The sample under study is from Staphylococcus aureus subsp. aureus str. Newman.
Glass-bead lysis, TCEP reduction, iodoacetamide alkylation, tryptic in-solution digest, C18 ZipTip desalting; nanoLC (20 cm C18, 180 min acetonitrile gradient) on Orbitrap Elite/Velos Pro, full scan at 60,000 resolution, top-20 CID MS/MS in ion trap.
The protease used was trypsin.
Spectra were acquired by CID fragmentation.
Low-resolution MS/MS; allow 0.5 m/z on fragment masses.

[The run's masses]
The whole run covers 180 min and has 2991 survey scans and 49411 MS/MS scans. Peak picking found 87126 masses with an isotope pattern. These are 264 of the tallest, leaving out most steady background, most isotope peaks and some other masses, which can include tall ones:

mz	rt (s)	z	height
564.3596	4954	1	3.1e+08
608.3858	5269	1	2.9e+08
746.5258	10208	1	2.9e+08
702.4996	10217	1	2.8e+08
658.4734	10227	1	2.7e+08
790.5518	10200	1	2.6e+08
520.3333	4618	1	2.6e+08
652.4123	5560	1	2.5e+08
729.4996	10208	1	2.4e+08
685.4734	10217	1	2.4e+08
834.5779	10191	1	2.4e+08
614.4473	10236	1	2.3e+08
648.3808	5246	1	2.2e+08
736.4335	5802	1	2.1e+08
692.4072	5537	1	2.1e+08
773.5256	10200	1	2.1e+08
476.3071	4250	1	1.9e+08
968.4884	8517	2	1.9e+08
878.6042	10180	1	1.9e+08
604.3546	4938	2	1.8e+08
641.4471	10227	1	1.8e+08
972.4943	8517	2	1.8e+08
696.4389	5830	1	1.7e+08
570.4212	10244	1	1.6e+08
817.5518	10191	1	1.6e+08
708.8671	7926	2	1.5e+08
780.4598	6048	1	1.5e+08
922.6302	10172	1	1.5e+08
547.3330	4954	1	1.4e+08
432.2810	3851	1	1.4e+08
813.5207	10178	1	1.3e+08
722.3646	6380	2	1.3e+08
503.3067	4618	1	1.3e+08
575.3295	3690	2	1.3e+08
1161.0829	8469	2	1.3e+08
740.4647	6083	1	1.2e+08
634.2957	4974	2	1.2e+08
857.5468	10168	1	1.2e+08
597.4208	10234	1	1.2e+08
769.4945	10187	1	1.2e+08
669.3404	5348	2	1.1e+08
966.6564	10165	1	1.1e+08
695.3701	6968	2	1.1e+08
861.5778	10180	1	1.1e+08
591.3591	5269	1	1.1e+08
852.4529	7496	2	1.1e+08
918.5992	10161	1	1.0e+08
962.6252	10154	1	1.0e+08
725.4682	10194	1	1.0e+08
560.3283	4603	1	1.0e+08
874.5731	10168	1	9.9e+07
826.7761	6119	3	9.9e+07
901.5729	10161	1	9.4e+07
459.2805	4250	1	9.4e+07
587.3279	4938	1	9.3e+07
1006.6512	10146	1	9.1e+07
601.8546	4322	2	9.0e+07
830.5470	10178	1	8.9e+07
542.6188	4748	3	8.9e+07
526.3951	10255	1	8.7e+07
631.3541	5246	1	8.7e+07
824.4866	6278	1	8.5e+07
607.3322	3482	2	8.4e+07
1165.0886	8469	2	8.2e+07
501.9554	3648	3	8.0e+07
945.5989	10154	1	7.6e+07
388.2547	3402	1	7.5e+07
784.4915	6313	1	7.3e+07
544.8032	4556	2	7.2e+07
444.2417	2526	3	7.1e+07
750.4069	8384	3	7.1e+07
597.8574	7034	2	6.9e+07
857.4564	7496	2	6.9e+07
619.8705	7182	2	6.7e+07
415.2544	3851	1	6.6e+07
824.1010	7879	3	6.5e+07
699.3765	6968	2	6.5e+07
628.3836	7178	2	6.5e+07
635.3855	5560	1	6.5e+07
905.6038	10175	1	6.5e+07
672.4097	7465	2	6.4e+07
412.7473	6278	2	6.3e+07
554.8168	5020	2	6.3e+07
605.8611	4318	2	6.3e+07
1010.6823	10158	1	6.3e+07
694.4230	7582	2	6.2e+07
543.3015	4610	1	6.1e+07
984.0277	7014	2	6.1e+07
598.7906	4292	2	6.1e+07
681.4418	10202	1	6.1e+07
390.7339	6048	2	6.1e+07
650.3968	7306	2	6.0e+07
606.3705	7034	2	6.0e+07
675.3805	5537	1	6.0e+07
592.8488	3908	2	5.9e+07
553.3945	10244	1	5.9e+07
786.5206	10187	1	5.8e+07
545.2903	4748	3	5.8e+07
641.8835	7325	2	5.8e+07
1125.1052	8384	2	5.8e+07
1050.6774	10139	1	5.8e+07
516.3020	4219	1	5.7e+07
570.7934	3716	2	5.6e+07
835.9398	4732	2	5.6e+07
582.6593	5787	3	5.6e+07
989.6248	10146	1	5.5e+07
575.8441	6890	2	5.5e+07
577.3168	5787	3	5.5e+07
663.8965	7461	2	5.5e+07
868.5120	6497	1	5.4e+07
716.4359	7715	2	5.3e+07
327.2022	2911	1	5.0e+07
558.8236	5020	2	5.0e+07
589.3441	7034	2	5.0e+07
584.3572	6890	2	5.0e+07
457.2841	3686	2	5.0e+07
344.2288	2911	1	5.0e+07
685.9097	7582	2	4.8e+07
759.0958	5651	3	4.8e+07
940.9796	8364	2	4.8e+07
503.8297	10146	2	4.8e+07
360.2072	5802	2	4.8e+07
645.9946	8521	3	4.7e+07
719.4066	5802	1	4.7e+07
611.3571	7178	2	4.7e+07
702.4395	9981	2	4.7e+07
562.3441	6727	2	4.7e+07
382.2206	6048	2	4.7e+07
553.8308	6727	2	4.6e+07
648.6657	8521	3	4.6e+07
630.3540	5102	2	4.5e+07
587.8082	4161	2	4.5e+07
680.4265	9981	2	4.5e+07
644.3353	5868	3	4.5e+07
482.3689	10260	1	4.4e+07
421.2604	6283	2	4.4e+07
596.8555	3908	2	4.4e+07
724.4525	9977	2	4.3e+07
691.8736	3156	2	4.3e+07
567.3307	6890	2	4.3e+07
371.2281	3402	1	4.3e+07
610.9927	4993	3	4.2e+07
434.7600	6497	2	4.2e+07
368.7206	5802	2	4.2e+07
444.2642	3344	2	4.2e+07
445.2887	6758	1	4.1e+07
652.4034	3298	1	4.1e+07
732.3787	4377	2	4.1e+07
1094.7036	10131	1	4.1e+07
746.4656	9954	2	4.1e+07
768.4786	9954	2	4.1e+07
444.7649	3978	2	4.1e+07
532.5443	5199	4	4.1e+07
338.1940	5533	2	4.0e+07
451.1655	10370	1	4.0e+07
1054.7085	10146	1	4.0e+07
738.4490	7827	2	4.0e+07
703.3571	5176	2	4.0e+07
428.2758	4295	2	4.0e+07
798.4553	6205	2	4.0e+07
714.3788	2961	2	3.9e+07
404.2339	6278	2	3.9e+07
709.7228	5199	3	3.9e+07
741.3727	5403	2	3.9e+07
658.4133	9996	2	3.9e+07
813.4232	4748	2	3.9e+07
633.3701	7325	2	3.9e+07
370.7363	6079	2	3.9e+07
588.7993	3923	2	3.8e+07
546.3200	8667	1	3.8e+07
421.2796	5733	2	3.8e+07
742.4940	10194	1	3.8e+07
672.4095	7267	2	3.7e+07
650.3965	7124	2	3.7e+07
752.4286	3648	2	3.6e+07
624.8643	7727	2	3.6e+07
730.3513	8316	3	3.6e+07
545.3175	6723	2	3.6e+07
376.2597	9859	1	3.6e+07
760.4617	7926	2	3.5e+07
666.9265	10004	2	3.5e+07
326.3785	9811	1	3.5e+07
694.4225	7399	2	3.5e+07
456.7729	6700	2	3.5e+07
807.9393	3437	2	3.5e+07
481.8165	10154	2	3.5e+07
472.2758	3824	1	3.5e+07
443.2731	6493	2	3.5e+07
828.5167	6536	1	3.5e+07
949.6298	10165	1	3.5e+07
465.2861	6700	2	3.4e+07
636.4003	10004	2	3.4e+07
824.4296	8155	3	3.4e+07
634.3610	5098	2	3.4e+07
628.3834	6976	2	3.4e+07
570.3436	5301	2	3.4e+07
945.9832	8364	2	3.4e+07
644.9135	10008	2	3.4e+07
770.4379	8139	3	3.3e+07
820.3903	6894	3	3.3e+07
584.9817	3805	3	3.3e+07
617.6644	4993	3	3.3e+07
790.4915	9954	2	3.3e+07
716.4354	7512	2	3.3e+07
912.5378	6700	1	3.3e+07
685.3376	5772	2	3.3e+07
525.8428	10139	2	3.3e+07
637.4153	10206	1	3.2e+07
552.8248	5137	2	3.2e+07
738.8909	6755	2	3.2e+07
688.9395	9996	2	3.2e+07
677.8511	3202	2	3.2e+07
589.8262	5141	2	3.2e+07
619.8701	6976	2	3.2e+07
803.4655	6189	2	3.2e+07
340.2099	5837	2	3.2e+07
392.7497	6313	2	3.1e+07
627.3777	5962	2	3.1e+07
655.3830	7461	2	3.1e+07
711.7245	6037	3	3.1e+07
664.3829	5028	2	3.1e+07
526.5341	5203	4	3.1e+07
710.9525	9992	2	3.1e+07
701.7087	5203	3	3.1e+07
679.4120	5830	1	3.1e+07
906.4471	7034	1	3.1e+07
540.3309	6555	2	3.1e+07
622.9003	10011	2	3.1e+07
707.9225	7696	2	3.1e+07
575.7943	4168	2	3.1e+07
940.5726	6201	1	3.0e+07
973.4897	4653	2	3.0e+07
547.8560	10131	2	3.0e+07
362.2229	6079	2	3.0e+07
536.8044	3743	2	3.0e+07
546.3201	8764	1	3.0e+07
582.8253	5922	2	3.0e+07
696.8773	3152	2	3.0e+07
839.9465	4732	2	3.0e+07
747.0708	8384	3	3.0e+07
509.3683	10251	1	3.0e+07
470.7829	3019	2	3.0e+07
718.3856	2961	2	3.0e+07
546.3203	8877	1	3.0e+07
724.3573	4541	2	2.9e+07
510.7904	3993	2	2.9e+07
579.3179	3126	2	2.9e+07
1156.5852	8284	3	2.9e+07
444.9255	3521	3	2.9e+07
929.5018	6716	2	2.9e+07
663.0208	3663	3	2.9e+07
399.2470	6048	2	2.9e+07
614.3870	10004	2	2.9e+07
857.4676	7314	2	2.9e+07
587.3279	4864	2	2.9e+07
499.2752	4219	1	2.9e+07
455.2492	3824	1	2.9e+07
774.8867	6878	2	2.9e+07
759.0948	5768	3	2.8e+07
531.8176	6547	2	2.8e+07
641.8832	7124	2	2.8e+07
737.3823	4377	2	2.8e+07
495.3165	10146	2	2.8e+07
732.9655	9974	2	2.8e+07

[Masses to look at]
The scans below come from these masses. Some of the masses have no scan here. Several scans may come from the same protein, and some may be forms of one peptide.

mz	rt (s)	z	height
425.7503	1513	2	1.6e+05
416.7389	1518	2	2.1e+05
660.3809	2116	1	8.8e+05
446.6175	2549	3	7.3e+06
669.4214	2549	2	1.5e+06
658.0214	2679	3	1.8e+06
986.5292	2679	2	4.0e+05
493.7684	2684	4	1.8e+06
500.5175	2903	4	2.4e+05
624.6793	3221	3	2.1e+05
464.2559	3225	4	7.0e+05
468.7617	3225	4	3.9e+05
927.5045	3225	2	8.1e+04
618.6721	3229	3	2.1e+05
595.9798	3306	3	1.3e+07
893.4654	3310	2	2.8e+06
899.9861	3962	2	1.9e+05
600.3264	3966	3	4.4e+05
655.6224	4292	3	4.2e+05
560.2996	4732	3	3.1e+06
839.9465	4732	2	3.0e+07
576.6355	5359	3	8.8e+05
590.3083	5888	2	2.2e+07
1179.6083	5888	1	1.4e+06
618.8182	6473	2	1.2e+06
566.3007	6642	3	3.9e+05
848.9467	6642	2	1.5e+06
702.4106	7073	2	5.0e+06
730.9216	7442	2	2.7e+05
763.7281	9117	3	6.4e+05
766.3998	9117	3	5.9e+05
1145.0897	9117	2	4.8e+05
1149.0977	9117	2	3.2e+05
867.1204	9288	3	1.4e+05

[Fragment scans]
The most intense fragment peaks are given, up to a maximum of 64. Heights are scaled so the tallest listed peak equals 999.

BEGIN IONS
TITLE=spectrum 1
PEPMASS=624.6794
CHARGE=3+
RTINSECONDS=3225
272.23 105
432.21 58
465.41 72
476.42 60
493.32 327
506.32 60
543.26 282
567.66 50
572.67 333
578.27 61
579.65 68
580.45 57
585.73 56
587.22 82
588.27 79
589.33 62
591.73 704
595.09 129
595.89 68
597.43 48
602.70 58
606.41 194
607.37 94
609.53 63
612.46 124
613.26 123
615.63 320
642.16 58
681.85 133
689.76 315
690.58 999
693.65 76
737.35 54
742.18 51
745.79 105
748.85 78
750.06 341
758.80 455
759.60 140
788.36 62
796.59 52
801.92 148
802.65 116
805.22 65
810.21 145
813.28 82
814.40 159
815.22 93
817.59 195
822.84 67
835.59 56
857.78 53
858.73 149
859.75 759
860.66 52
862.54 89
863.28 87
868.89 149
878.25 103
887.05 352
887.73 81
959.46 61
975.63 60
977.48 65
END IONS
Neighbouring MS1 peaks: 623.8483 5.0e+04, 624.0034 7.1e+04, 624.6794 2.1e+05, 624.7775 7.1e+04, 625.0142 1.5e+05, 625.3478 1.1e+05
Fragment annotation: 493.32 is b5 | 572.67 is y14^3 | 591.73 is y15^3 | 642.16 is y10^2 | 690.58 is y11^2 | 745.79 is b13^2 | 758.80 is y12^2 | 801.92 is b14^2 | 858.73 is y14^2 | 859.75 is b15^2 | 887.05 is y15^2
Potential peptides: {"VGAQHPQYVVR(+10)PFIDK(+8)": "firm, 99%"}

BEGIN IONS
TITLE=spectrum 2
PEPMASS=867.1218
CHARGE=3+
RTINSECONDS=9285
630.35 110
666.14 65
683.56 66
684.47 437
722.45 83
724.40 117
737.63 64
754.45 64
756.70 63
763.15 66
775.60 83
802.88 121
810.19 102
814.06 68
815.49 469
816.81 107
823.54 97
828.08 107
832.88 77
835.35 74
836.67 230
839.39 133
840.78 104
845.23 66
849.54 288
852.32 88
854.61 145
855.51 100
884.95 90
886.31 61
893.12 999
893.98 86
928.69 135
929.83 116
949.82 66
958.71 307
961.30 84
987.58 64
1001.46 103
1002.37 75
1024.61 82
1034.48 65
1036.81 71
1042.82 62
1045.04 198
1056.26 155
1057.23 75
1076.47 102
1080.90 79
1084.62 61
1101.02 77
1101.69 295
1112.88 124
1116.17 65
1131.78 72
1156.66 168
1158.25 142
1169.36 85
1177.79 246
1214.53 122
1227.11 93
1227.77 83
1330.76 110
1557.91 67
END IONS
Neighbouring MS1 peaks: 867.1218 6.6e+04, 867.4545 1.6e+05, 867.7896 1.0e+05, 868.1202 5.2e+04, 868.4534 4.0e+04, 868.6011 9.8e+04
Fragment annotation: -
Potential peptides: unknown

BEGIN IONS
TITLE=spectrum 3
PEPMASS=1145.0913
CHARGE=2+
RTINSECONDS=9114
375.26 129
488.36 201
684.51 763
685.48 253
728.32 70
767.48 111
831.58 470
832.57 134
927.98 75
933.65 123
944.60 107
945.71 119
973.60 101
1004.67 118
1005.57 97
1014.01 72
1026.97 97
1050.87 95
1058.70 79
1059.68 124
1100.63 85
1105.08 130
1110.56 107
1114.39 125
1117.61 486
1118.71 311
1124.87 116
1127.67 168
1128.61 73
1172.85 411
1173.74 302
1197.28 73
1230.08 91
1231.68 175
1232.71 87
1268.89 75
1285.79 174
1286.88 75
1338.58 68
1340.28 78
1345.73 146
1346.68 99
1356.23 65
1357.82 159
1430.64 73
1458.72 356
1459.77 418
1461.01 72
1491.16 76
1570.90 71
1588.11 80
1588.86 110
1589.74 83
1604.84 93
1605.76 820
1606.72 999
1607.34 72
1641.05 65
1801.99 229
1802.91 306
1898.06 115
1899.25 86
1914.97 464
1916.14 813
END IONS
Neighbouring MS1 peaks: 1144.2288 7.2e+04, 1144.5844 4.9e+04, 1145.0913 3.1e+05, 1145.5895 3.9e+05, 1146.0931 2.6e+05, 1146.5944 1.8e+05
Fragment annotation: 375.26 is y3 | 488.36 is y4 | 684.51 is y6 | 685.48 is y6 isotope | 831.58 is y7 | 832.57 is y7 isotope | 933.65 is b8 | 944.60 is y8 | 1004.67 is b9 | 1005.57 is b9 isotope | 1058.70 is y9 | 1117.61 is b10 | 1118.71 is b10 isotope | 1172.85 is y10 | 1173.74 is y10 isotope | 1231.68 is b11 | 1232.71 is b11 isotope | 1268.89 is y11-NH3 | 1285.79 is y11 | 1286.88 is y11 isotope | 1345.73 is b12 | 1346.68 is b12 isotope | 1458.72 is b13 | 1588.86 is b14-NH3 | 1589.74 is b14-NH3 isotope | 1605.76 is b14 | 1606.72 is b14 isotope | 1801.99 is b16 | 1802.91 is b16 isotope | 1898.06 is b17-NH3 | 1899.25 is b17-NH3 isotope | 1914.97 is b17
Potential peptides: {"DALEVFEEAINNIM(ox)PVLEVK": "good, 90%"}

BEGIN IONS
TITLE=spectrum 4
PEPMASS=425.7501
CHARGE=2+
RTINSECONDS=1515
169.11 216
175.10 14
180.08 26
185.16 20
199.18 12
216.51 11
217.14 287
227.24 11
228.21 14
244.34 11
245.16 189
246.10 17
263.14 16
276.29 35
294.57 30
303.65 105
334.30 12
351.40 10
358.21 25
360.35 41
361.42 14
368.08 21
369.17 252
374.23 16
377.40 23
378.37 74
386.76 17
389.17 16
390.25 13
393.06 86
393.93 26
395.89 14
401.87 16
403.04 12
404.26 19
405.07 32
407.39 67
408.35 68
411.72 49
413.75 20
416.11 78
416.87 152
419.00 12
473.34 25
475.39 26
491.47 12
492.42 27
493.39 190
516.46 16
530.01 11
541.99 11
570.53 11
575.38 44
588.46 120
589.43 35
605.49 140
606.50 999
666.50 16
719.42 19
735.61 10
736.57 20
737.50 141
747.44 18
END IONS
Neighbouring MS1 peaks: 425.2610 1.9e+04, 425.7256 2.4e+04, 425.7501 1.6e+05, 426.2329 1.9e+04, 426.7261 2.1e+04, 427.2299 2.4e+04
Fragment annotation: 217.14 is a2 | 245.16 is b2 | 303.65 is y5^2 | 358.21 is b3 | 369.17 is y6^2 | 378.37 is y3 | 416.87 is precursor-H2O^2 | 473.34 is b4 | 475.39 is y4-H2O | 493.39 is y4 | 588.46 is y5-H2O | 606.50 is y5 | 737.50 is y6
Potential peptides: {"IMLDGK(+8)R(+10)": "firm, 99%"}

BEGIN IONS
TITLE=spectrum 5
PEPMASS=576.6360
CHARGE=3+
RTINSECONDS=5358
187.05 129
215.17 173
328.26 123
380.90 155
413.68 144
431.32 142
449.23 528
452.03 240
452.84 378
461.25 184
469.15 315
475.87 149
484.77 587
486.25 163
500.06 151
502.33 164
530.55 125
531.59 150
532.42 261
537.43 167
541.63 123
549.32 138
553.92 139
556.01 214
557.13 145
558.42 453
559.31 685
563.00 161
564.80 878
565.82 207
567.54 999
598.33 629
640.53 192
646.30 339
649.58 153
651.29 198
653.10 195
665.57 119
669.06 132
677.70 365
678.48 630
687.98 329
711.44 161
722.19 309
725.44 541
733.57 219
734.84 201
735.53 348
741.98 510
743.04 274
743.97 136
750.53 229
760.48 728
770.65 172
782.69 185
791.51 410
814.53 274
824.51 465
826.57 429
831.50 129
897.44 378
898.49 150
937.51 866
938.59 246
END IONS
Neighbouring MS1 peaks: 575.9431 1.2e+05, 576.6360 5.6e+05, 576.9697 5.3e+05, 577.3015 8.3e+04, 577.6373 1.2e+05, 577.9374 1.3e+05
Fragment annotation: 328.26 is a3 | 380.90 is y8^2 | 431.32 is y5 | 449.23 is b8^2 | 452.03 is y10^2 | 475.87 is b9-H2O^2 | 484.77 is b9^2 | 532.42 is y6 | 541.63 is b10^2 | 598.33 is b5 | 640.53 is b12-H2O^2 | 646.30 is y7 | 649.58 is b12^2 | 669.06 is b13-H2O^2 | 677.70 is b13^2 | 711.44 is b6 | 741.98 is b15^2 | 760.48 is y8 | 791.51 is b16^2 | 826.57 is b7 | 831.50 is y9 | 897.44 is b8 | 898.49 is b8 isotope
Potential peptides: {"(cam)-LANEILDAANNTGGAVK": "fair, 65%"}

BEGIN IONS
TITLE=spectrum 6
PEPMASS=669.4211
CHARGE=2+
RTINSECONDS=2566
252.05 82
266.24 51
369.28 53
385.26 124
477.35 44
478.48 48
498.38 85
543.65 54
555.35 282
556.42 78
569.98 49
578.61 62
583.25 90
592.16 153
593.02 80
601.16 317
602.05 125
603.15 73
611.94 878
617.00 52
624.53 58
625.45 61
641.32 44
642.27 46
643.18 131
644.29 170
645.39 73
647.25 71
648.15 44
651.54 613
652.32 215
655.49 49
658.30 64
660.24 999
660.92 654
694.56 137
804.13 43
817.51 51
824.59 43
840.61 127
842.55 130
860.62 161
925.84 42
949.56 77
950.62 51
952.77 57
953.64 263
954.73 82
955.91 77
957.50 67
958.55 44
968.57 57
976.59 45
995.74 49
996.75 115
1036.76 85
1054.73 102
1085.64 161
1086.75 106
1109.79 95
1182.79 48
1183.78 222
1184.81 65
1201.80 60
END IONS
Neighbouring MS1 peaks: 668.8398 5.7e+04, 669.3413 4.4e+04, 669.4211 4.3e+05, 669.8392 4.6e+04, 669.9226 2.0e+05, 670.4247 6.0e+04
Fragment annotation: 266.24 is y2-H2O | 385.26 is y3 | 478.48 is b4 | 498.38 is y4 | 555.35 is y9^2 | 611.94 is y10^2 | 660.24 is precursor-H2O^2 | 694.56 is y6 | 840.61 is b7 | 842.55 is y7-H2O | 860.62 is y7 | 953.64 is b8 | 954.73 is b8 isotope | 996.75 is y8 | 1036.76 is b9-H2O | 1054.73 is b9 | 1109.79 is y9 | 1183.78 is b10 | 1184.81 is b10 isotope
Potential peptides: {"DILK(+8)R(+10)PVITEK(+8)": "firm, 99%"}

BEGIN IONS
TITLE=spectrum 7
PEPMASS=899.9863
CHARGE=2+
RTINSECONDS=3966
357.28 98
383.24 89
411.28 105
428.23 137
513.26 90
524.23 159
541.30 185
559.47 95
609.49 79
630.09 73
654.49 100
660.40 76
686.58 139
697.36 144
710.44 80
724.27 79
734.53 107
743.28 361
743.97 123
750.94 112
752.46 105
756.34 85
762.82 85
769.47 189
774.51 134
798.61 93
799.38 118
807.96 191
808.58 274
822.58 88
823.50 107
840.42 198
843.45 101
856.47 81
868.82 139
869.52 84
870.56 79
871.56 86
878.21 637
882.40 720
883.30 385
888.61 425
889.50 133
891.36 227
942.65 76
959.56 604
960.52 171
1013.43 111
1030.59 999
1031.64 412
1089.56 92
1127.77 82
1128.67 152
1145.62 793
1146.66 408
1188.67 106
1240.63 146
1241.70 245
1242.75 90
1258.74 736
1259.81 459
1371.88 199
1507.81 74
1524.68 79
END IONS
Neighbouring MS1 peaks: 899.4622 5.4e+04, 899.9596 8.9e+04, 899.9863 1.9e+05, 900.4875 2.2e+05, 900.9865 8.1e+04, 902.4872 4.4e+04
Fragment annotation: 357.28 is y3-NH3 | 411.28 is b4-NH3 | 428.23 is b4 | 513.26 is a5 | 524.23 is b5-NH3 | 541.30 is b5 | 559.47 is y6 | 630.09 is y13^2 | 654.49 is b6 | 660.40 is y7 | 686.58 is y14^2 | 750.94 is y15^2 | 752.46 is b7-NH3 | 769.47 is b7 | 774.51 is y8 | 807.96 is y16^2 | 822.58 is b8-H2O | 823.50 is b8-NH3 | 840.42 is b8 | 843.45 is y17^2 | 888.61 is y9 | 889.50 is y9 isotope | 942.65 is y10-NH3 | 959.56 is y10 | 960.52 is y10 isotope | 1030.59 is y11 | 1031.64 is y11 isotope | 1145.62 is y12 | 1146.66 is y12 isotope | 1240.63 is b12 | 1241.70 is y13-NH3 | 1242.75 is y13-NH3 isotope | 1258.74 is y13 | 1259.81 is y13 isotope | 1371.88 is y14 | 1507.81 is b16-NH3 | 1524.68 is b16
Potential peptides: {"LANEILDAANNTGGAVKK": "firm, 99%"}

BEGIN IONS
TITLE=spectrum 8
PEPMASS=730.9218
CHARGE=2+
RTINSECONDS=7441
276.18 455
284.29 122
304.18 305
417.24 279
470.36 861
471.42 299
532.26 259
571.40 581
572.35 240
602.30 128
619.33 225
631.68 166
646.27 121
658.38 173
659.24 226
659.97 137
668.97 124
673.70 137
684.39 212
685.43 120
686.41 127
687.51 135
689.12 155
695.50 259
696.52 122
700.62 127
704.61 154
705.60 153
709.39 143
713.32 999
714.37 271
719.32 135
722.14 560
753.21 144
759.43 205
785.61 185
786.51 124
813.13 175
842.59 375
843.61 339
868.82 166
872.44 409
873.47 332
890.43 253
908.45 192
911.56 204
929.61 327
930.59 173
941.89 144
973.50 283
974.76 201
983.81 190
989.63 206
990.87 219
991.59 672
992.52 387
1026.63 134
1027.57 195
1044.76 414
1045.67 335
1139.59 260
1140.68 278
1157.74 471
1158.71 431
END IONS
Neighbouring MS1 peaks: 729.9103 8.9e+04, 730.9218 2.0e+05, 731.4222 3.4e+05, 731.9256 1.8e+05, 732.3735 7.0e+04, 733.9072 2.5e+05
Fragment annotation: 276.18 is a2 | 304.18 is b2 | 417.24 is b3 | 470.36 is y4 | 471.42 is y4 isotope | 532.26 is b4 | 571.40 is y5 | 572.35 is y5 isotope | 619.33 is b5 | 658.38 is b6-H2O | 684.39 is y6 | 685.43 is y6 isotope | 722.14 is precursor-H2O^2 | 759.43 is b7-H2O | 785.61 is y7 | 842.59 is y8 | 872.44 is b8-H2O | 890.43 is b8 | 911.56 is y9-H2O | 929.61 is y9 | 930.59 is y9 isotope | 973.50 is b9-H2O | 991.59 is b9 | 992.52 is b9 isotope | 1026.63 is y10-H2O | 1027.57 is y10-NH3 | 1044.76 is y10 | 1045.67 is y10 isotope | 1140.68 is y11-NH3 | 1157.74 is y11 | 1158.71 is y11 isotope
Potential peptides: {"(cam)-VFLDSGTLTPLLK": "fair, 65%"}

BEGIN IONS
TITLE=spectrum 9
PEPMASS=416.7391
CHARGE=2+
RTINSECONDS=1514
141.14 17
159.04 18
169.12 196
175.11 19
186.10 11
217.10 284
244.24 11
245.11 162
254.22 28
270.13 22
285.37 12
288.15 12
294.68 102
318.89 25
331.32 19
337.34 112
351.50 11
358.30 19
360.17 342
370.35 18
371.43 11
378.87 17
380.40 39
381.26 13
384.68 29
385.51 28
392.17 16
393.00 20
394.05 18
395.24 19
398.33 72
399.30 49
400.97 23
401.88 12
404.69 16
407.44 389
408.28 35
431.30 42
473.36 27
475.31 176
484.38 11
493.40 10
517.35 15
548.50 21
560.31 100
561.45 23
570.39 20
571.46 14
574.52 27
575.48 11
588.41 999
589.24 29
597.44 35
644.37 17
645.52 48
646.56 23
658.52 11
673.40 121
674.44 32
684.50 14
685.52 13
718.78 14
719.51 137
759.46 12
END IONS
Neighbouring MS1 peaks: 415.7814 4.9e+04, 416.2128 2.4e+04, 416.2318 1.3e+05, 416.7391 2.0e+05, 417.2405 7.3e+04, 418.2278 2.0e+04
Compared with scan 4, the neutral mass is about 18.02 Da lighter. The peaks in common include that scan's b2 and b4. Moved by the same mass, divided by the ion's charge: scan 4's y3 to 360.17, y4 to 475.31, y5 to 588.41, y5^2 to 294.68, y6 to 719.51.
Fragment annotation: 217.10 is a2 | 245.11 is b2 | 294.68 is y5^2 | 360.17 is y3 | 407.44 is precursor-H2O^2 | 473.36 is b4 | 475.31 is y4 | 588.41 is y5 | 589.24 is y5 isotope | 719.51 is y6
Potential peptides: {"IMLDGKR": "firm, 98%"}

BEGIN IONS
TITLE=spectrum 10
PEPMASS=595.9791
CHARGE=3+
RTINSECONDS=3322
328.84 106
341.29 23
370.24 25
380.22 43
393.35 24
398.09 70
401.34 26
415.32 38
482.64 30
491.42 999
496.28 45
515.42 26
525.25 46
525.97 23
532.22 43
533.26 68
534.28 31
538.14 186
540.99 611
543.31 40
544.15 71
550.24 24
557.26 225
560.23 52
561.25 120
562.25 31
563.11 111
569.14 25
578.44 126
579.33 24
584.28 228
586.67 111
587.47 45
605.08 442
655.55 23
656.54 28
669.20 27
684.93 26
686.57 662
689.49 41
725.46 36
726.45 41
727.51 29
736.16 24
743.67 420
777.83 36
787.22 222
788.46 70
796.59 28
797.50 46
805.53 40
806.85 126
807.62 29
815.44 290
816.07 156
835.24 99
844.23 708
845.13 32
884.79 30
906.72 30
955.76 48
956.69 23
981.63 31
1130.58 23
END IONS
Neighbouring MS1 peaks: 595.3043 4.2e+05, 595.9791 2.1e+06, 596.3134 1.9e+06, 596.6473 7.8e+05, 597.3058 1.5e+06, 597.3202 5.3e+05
Fragment annotation: 328.84 is y5^2 | 401.34 is y3 | 415.32 is b5 | 491.42 is y8^2 | 540.99 is y9^2 | 557.26 is y4 | 560.23 is b6-H2O | 561.25 is b6-NH3 | 562.25 is b6-NH3 isotope | 563.11 is y15^3 | 578.44 is b6 | 579.33 is b6 isotope | 605.08 is y10^2 | 686.57 is y11^2 | 743.67 is y12^2 | 787.22 is y13^2 | 805.53 is b8 | 815.44 is y14^2 | 835.24 is y15-H2O^2 or y15-NH3^2 | 844.23 is y15^2 | 981.63 is y8 | 1130.58 is b11
Potential peptides: {"VGGSNYQVPVEVRPER": "firm, 99%"}

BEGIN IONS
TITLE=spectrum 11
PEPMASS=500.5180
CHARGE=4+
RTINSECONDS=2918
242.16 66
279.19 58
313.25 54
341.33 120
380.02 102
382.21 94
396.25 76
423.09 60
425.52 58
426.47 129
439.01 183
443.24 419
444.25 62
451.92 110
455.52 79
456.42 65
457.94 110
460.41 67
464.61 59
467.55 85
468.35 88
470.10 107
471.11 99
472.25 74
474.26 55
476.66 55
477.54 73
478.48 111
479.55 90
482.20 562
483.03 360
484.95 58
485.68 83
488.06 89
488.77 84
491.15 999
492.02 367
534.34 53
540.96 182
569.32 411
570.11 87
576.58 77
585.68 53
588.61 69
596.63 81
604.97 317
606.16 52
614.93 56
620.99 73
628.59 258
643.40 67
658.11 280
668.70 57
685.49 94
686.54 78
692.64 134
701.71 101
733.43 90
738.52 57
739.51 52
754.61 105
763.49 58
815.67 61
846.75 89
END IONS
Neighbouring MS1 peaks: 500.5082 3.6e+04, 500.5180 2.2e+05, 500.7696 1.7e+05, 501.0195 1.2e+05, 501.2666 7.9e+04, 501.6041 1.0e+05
Relative to scan 10, the neutral mass is about 213.13 Da heavier. Shared peaks include scan 10's y8^2, y9^2, y10^2 and y14^2.
Fragment annotation: 313.25 is b2 | 443.24 is y7^2 | 460.41 is b8^2 | 491.15 is y8^2 | 540.96 is y9^2 | 604.97 is y10^2 | 815.67 is y14^2
Potential peptides: {"(cam)-RVGGSNYQVPVEVRPER": "tentative, 55%"}

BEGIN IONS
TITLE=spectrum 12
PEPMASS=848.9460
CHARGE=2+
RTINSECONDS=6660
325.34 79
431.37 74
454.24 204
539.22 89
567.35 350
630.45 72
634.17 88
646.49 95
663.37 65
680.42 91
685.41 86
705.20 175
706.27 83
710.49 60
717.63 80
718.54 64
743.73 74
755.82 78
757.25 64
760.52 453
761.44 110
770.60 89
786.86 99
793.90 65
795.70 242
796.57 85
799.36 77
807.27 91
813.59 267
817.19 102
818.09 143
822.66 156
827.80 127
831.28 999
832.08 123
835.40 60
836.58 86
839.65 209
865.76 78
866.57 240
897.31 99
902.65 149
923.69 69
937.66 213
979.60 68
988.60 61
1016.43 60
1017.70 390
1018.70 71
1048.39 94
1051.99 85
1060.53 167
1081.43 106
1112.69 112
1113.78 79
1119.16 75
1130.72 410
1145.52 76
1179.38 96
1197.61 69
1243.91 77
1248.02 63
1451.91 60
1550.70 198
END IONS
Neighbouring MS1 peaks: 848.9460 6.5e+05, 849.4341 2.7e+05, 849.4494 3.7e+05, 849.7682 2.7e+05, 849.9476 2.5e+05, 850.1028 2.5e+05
Fragment annotation: 325.34 is b3 | 431.37 is y5 | 454.24 is b4 | 567.35 is b5 | 646.49 is y7 | 663.37 is b6-NH3 | 680.42 is b6 | 760.52 is y8 | 761.44 is y8 isotope | 770.60 is y16-H2O^2 | 795.70 is b7 | 796.57 is b7 isotope | 813.59 is y9-H2O | 831.28 is y9 | 832.08 is y9 isotope | 866.57 is b8 | 902.65 is y10 | 937.66 is b9 | 1017.70 is y11 | 1018.70 is y11 isotope | 1112.69 is y12-H2O | 1130.72 is y12 | 1243.91 is y13 | 1451.91 is b15 | 1550.70 is b16
Potential peptides: {"(+26)-LANEILDAANNTGGAVK": "good, 90%"}

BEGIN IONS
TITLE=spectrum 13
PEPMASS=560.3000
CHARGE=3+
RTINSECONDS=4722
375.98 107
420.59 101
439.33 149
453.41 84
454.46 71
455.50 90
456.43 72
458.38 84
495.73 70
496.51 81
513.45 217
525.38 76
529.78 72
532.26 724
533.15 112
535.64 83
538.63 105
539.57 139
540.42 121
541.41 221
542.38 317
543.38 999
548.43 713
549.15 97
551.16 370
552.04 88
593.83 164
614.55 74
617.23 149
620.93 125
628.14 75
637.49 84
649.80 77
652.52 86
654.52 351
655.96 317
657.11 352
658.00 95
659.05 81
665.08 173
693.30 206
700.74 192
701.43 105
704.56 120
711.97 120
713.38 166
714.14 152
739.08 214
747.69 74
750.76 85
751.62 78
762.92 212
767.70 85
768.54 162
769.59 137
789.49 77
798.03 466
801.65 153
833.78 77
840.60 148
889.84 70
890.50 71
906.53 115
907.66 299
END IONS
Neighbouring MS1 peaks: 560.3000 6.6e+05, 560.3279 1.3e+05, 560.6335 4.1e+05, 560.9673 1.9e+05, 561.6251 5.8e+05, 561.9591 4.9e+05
Relative to scan 7, the neutral mass is about 120.08 Da lighter. The peaks in common include that scan's b5 and b8. Moved by the same mass: that scan's y6 to 439.33 (y5 here), y7 to 540.42 (y6 here), y9 to 768.54 (y8 here).
Fragment annotation: 439.33 is y5 | 540.42 is y6 | 541.41 is b5 | 620.93 is b12^2 | 637.49 is b6-NH3 or y7-NH3 | 654.52 is y7 or b6 | 713.38 is b15^2 | 762.92 is b16^2 | 768.54 is y8 | 840.60 is b8
Potential peptides: {"LANEILDAANNTGGAVK(+8)": "firm, 99%"}

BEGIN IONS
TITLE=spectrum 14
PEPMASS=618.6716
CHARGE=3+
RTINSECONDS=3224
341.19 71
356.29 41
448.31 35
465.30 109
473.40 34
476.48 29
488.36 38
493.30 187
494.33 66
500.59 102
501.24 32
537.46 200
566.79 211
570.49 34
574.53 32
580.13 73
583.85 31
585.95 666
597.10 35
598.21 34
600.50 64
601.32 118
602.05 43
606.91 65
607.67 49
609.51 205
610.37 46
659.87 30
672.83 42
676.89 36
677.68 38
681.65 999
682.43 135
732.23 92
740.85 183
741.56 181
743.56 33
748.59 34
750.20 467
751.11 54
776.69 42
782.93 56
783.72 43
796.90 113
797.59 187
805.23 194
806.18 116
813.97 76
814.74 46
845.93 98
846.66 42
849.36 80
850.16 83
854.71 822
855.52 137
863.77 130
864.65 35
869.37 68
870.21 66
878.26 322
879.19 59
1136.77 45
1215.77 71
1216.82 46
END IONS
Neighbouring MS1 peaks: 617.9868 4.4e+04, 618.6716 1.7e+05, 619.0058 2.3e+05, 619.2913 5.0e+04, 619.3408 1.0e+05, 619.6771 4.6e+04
Relative to scan 1, this peptide measures about 18.02 Da lighter. Shared peaks include scan 1's b5. Moved by the same mass, divided by the ion's charge: that scan's y11^2 to 681.65, y12^2 to 750.20, y14^2 to 849.36, y14^3 to 566.79, y15^2 to 878.26.
Fragment annotation: 356.29 is b4 | 465.30 is a5 | 493.30 is b5 | 494.33 is b5 isotope | 500.59 is y12^3 | 566.79 is y14^3 | 585.95 is y15^3 | 601.32 is y5-H2O | 609.51 is b11-H2O^2 | 681.65 is y11^2 | 740.85 is b13^2 or y12-H2O^2 | 750.20 is y12^2 | 796.90 is b14^2 | 813.97 is y13^2 | 845.93 is b15-NH3^2 or b15-H2O^2 | 849.36 is y14^2 | 854.71 is b15^2 | 878.26 is y15^2 | 1136.77 is y9
Potential peptides: {"VGAQHPQYVVRPFIDK": "firm, 99%"}

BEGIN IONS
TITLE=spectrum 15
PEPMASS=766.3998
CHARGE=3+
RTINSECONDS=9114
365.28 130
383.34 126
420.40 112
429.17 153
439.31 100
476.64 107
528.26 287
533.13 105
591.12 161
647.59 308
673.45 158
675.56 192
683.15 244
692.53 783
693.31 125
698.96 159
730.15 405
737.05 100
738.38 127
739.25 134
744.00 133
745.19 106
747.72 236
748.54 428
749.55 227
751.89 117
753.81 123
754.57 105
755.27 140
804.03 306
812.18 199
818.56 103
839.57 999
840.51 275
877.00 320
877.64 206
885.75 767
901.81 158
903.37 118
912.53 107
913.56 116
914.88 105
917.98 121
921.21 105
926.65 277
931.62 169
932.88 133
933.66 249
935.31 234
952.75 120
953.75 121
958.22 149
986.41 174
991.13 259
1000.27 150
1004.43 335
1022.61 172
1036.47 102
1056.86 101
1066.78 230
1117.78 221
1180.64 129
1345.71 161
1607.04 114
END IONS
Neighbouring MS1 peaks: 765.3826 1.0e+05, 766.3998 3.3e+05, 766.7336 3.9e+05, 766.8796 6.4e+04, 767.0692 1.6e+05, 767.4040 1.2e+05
Compared with scan 3, this peptide measures about 8.01 Da heavier. Shared peaks include that scan's b8, b9, b10 and b12. Moved by the same mass: that scan's y3 to 383.34, y6 to 692.53, y7 to 839.57, y8 to 952.75, y9 to 1066.78.
Fragment annotation: 365.28 is y3-H2O | 383.34 is y3 | 420.40 is y7^2 | 429.17 is b4 | 528.26 is b5 | 591.12 is y10^2 | 647.59 is y11^2 | 673.45 is b12^2 | 675.56 is b6 or y6-NH3 | 683.15 is y12^2 | 692.53 is y6 | 730.15 is b13^2 | 747.72 is y13^2 | 812.18 is y14^2 | 839.57 is y7 | 840.51 is y7 isotope | 885.75 is y15^2 | 901.81 is b16^2 | 933.66 is b8 | 935.31 is y16^2 | 952.75 is y8 | 958.22 is b17^2 | 1004.43 is b9 | 1022.61 is b18^2 | 1066.78 is y9 | 1117.78 is b10 | 1180.64 is y10 | 1345.71 is b12
Potential peptides: {"DALEVFEEAINNIM(ox)PVLEVK(+8)": "firm, 99%"}

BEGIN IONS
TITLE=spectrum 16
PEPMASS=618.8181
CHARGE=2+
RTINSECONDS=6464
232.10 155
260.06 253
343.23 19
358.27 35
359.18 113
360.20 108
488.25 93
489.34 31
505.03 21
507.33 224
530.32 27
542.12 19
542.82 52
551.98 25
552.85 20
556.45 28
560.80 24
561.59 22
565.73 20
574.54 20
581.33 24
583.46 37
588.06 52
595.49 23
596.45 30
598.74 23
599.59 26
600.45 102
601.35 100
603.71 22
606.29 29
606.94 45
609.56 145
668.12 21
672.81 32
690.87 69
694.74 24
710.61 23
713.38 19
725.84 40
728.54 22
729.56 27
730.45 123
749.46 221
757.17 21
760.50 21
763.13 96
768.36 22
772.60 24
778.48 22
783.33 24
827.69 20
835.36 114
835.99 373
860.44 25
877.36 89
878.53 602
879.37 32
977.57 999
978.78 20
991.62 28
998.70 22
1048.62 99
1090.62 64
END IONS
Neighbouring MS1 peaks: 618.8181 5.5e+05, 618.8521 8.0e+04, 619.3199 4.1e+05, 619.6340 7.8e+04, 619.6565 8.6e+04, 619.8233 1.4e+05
Fragment annotation: 232.10 is a2 | 260.06 is b2 | 343.23 is y3-NH3 | 359.18 is b3 | 488.25 is b4 | 507.33 is y4 | 730.45 is b6 | 749.46 is y6 | 877.36 is b7 | 878.53 is y7 | 879.37 is y7 isotope | 977.57 is y8 | 991.62 is b8 | 1048.62 is y9 | 1090.62 is b9
Potential peptides: {"(cam)-MAVEEIFNVK": "fair, 70%"}

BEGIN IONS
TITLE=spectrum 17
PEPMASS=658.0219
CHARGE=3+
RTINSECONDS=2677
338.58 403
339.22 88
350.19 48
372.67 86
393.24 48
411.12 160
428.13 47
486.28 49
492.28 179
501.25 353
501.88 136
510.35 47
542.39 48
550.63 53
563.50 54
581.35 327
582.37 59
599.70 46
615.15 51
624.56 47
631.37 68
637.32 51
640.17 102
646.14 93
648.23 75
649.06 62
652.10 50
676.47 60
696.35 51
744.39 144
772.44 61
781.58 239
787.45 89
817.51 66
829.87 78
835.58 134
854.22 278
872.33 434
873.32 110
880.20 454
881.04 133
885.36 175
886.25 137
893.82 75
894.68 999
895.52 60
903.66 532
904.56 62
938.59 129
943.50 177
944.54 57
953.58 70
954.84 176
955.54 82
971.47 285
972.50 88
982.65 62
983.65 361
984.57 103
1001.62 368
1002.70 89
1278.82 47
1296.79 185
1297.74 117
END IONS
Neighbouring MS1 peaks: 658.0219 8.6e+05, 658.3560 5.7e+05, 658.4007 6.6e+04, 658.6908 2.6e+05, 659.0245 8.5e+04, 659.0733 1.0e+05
Fragment annotation: 338.58 is y5^2 | 372.67 is b7^2 | 393.24 is y3-H2O | 411.12 is y3 | 486.28 is b9^2 | 492.28 is y8-H2O^2 | 501.25 is y8^2 | 581.35 is b6 | 582.37 is b6 isotope | 615.15 is y10^2 | 676.47 is y5 | 696.35 is y11^2 | 744.39 is b7 | 772.44 is b14-H2O^2 | 781.58 is b14^2 | 787.45 is y6-H2O | 829.87 is b15^2 | 854.22 is y15^2 | 872.33 is b8 | 873.32 is b8 isotope | 894.68 is b16^2 | 903.66 is y16^2 | 953.58 is b9-H2O | 971.47 is b9 | 972.50 is b9 isotope | 1001.62 is y8 | 1002.70 is y8 isotope | 1296.79 is b12 | 1297.74 is b12 isotope
Potential peptides: {"R(+10)VGGSNYQVPVEVR(+10)PER(+10)": "firm, 99%"}

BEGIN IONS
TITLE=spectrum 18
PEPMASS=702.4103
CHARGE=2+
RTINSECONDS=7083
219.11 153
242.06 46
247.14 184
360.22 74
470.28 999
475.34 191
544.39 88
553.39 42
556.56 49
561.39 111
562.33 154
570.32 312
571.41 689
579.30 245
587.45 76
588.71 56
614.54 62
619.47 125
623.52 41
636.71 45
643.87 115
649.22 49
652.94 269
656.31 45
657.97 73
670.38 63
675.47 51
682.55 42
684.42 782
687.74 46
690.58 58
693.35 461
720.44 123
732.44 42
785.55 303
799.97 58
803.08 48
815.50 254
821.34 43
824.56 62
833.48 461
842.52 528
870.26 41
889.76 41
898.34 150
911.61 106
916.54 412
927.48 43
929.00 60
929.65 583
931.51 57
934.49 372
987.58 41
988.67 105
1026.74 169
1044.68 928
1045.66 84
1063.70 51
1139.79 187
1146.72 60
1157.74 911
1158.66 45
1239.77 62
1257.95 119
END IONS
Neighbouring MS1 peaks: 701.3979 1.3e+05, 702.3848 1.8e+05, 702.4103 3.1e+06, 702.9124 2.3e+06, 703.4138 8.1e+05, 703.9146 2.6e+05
Fragment annotation: 219.11 is a2 | 247.14 is b2 | 360.22 is b3 | 470.28 is y4 | 475.34 is b4 | 544.39 is b5-H2O | 553.39 is y5-H2O | 562.33 is b5 | 571.41 is y5 | 579.30 is y11^2 | 619.47 is b6 | 643.87 is y12-H2O^2 | 652.94 is y12^2 | 684.42 is y6 | 693.35 is precursor-H2O^2 | 720.44 is b7 | 785.55 is y7 | 815.50 is b8-H2O | 824.56 is y8-H2O | 833.48 is b8 | 842.52 is y8 | 911.61 is y9-H2O | 916.54 is b9-H2O | 929.65 is y9 | 934.49 is b9 | 1044.68 is y10 | 1045.66 is y10 isotope | 1139.79 is y11-H2O | 1157.74 is y11 | 1158.66 is y11 isotope | 1239.77 is b12-H2O
Potential peptides: {"VFLDSGTLTPLLK": "firm, 99%"}

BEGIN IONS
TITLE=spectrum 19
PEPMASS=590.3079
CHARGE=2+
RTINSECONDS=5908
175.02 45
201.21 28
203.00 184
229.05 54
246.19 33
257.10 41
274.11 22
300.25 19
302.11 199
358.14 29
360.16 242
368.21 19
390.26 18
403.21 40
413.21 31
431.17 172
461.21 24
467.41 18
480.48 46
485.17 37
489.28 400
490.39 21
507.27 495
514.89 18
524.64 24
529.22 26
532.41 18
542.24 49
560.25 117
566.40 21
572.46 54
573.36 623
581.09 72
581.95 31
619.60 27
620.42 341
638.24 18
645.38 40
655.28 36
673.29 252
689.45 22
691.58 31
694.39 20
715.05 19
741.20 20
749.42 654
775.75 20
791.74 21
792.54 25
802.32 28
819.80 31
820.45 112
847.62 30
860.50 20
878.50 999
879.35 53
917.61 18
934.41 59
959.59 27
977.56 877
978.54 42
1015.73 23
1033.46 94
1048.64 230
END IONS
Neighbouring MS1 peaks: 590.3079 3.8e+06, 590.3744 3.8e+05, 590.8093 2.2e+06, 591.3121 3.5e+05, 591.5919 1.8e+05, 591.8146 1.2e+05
Fragment annotation: 175.02 is a2 | 203.00 is b2 | 229.05 is y2-NH3 | 246.19 is y2 | 274.11 is a3 | 302.11 is b3 | 360.16 is y3 | 403.21 is a4 | 413.21 is b4-H2O | 431.17 is b4 | 489.28 is y4-H2O or y8^2 | 507.27 is y4 | 542.24 is b5-H2O | 560.25 is b5 | 620.42 is y5 | 655.28 is b6-H2O | 673.29 is b6 | 749.42 is y6 | 802.32 is b7-H2O | 820.45 is b7 | 860.50 is y7-H2O | 878.50 is y7 | 879.35 is y7 isotope | 934.41 is b8 | 959.59 is y8-H2O | 977.56 is y8 | 978.54 is y8 isotope | 1033.46 is b9 | 1048.64 is y9
Potential peptides: {"MAVEEIFNVK": "firm, 99%"}

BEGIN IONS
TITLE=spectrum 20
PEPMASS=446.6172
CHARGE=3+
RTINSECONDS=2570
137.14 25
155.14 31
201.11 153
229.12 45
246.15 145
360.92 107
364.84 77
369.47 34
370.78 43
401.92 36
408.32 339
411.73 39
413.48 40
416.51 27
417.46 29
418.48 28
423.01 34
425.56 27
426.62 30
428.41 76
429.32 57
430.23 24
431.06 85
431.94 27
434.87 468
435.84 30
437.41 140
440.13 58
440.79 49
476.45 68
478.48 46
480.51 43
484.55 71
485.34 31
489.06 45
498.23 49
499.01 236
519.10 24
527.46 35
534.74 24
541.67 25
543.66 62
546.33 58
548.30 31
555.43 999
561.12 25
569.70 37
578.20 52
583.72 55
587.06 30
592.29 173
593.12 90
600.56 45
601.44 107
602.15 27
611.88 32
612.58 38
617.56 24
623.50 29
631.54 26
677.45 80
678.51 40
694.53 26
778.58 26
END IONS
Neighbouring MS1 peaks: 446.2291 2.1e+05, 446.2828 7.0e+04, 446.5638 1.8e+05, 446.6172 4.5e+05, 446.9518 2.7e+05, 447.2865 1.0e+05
The same neutral mass as scan 6, in a different charge state and at about the same time. The peaks in common include scan 6's y4, y6 and y9^2.
Fragment annotation: 155.14 is y1 | 201.11 is a2 | 229.12 is b2 | 408.32 is y10^3 | 431.06 is y7^2 | 498.23 is y4 | 499.01 is y8^2 | 555.43 is y9^2 | 592.29 is b10^2 | 677.45 is y6-NH3 | 678.51 is y6-NH3 isotope | 694.53 is y6
Potential peptides: {"DILK(+8)R(+10)PVITEK(+8)": "firm, 99%"}

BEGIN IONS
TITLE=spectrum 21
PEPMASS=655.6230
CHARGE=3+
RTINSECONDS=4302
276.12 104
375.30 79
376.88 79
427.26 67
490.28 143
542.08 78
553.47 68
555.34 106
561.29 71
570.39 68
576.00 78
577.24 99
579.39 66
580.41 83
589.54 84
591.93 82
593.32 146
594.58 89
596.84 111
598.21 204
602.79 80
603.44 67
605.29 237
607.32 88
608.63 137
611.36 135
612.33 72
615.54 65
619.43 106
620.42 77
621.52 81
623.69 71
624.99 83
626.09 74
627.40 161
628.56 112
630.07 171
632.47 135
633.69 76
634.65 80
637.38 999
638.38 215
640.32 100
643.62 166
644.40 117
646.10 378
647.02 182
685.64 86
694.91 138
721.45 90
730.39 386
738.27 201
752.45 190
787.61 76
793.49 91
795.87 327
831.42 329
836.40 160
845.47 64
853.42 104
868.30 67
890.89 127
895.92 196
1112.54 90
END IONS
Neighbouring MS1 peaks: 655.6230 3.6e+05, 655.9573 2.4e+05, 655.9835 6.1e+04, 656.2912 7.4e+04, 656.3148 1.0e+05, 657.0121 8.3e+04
Fragment annotation: 276.12 is y2 or a3 | 375.30 is b4 | 427.26 is y7^2 | 490.28 is y4 | 577.24 is b6 | 605.29 is y5 | 607.32 is b11^2 | 694.91 is y11^2 | 730.39 is y12^2 | 738.27 is b13^2 | 752.45 is y6 | 795.87 is y13^2 | 831.42 is y14^2 | 836.40 is y7-NH3 or b15-H2O^2 | 845.47 is b15^2 | 853.42 is y7 | 895.92 is y15^2 or b16^2 | 1112.54 is b10
Potential peptides: {"SSEAMAEDKYTFDVDTR": "firm, 99%"}

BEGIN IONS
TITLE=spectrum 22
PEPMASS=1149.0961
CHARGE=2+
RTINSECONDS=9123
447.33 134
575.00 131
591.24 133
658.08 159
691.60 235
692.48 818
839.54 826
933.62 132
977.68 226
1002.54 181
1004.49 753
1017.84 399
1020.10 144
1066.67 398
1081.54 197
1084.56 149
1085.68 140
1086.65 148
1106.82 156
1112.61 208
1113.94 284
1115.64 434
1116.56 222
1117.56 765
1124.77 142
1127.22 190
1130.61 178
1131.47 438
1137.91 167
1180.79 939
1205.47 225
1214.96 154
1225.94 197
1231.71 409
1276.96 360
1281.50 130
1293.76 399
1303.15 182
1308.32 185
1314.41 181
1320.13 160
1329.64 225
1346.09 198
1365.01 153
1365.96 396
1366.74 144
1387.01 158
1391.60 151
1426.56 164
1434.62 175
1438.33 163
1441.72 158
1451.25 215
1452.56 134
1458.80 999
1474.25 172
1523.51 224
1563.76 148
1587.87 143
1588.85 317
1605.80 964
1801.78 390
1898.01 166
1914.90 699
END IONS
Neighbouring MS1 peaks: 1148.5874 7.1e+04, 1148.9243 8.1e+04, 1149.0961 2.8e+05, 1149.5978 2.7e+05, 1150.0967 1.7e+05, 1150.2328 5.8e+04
The same neutral mass as scan 15, in a different charge state and at about the same time. Shared peaks include scan 15's b9, b10, y6, y7, y9 and y10.
Fragment annotation: 692.48 is y6 | 839.54 is y7 | 1004.49 is b9 | 1066.67 is y9 | 1117.56 is b10 | 1180.79 is y10 | 1231.71 is b11 | 1293.76 is y11 | 1441.72 is b13-NH3 | 1458.80 is b13 | 1587.87 is b14-H2O | 1605.80 is b14 | 1801.78 is b16 | 1898.01 is b17-NH3 | 1914.90 is b17
Potential peptides: {"DALEVFEEAINNIM(ox)PVLEVK(+8)": "good, 90%"}

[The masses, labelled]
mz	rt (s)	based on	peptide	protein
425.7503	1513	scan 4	IMLDGK(+8)R(+10)	rpsG
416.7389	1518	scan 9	IMLDGKR	rpsG
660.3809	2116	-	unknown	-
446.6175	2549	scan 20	DILK(+8)R(+10)PVITEK(+8)	rplW
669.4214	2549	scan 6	DILK(+8)R(+10)PVITEK(+8)	rplW
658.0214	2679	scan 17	R(+10)VGGSNYQVPVEVR(+10)PER(+10)	rpsG
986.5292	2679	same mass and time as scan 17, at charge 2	R(+10)VGGSNYQVPVEVR(+10)PER(+10)	rpsG
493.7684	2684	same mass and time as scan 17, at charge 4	R(+10)VGGSNYQVPVEVR(+10)PER(+10)	rpsG
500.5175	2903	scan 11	(cam)-RVGGSNYQVPVEVRPER (uncertain)	rpsG, if the peptide is right
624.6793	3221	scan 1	VGAQHPQYVVR(+10)PFIDK(+8)	nagA
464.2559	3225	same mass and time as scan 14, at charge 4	VGAQHPQYVVRPFIDK	nagA
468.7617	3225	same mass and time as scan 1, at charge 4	VGAQHPQYVVR(+10)PFIDK(+8)	nagA
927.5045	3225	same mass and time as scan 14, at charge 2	VGAQHPQYVVRPFIDK	nagA
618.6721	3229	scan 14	VGAQHPQYVVRPFIDK	nagA
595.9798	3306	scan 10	VGGSNYQVPVEVRPER	rpsG
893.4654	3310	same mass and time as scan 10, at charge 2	VGGSNYQVPVEVRPER	rpsG
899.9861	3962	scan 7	LANEILDAANNTGGAVKK	rpsG
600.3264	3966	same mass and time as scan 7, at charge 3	LANEILDAANNTGGAVKK	rpsG
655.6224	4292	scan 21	SSEAMAEDKYTFDVDTR	rplW
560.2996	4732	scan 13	LANEILDAANNTGGAVK(+8)	rpsG
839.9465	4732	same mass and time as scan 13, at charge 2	LANEILDAANNTGGAVK(+8)	rpsG
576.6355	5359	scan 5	(cam)-LANEILDAANNTGGAVK (uncertain)	rpsG, if the peptide is right
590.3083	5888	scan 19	MAVEEIFNVK	rplW
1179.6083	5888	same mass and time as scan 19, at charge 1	MAVEEIFNVK	rplW
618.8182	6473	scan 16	(cam)-MAVEEIFNVK (uncertain)	rplW, if the peptide is right
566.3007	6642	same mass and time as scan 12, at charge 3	(+26)-LANEILDAANNTGGAVK	rpsG
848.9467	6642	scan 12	(+26)-LANEILDAANNTGGAVK	rpsG
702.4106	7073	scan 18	VFLDSGTLTPLLK	sarZ
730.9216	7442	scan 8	(cam)-VFLDSGTLTPLLK (uncertain)	sarZ, if the peptide is right
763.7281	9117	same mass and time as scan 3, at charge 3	DALEVFEEAINNIM(ox)PVLEVK	rpsG
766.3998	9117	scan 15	DALEVFEEAINNIM(ox)PVLEVK(+8)	rpsG
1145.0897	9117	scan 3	DALEVFEEAINNIM(ox)PVLEVK	rpsG
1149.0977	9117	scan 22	DALEVFEEAINNIM(ox)PVLEVK(+8)	rpsG
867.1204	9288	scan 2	unknown	-

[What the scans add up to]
- Scans 3, 4, 7, 9, 10, 12, 13, 15, 17 and 22: 6 peptides of Small ribosomal subunit protein uS7 (rpsG, A6QEJ8). These scans cover residues 30-36, 57-76, 79-95 and 120-137 of its 156 residues. Scans 5 and 11 may belong here too.
- Scans 6, 19, 20 and 21: 3 peptides of Large ribosomal subunit protein uL23 (rplW, A6QJ90). These scans cover residues 5-32 and 40-49 of its 91 residues. Scan 16 may belong here too.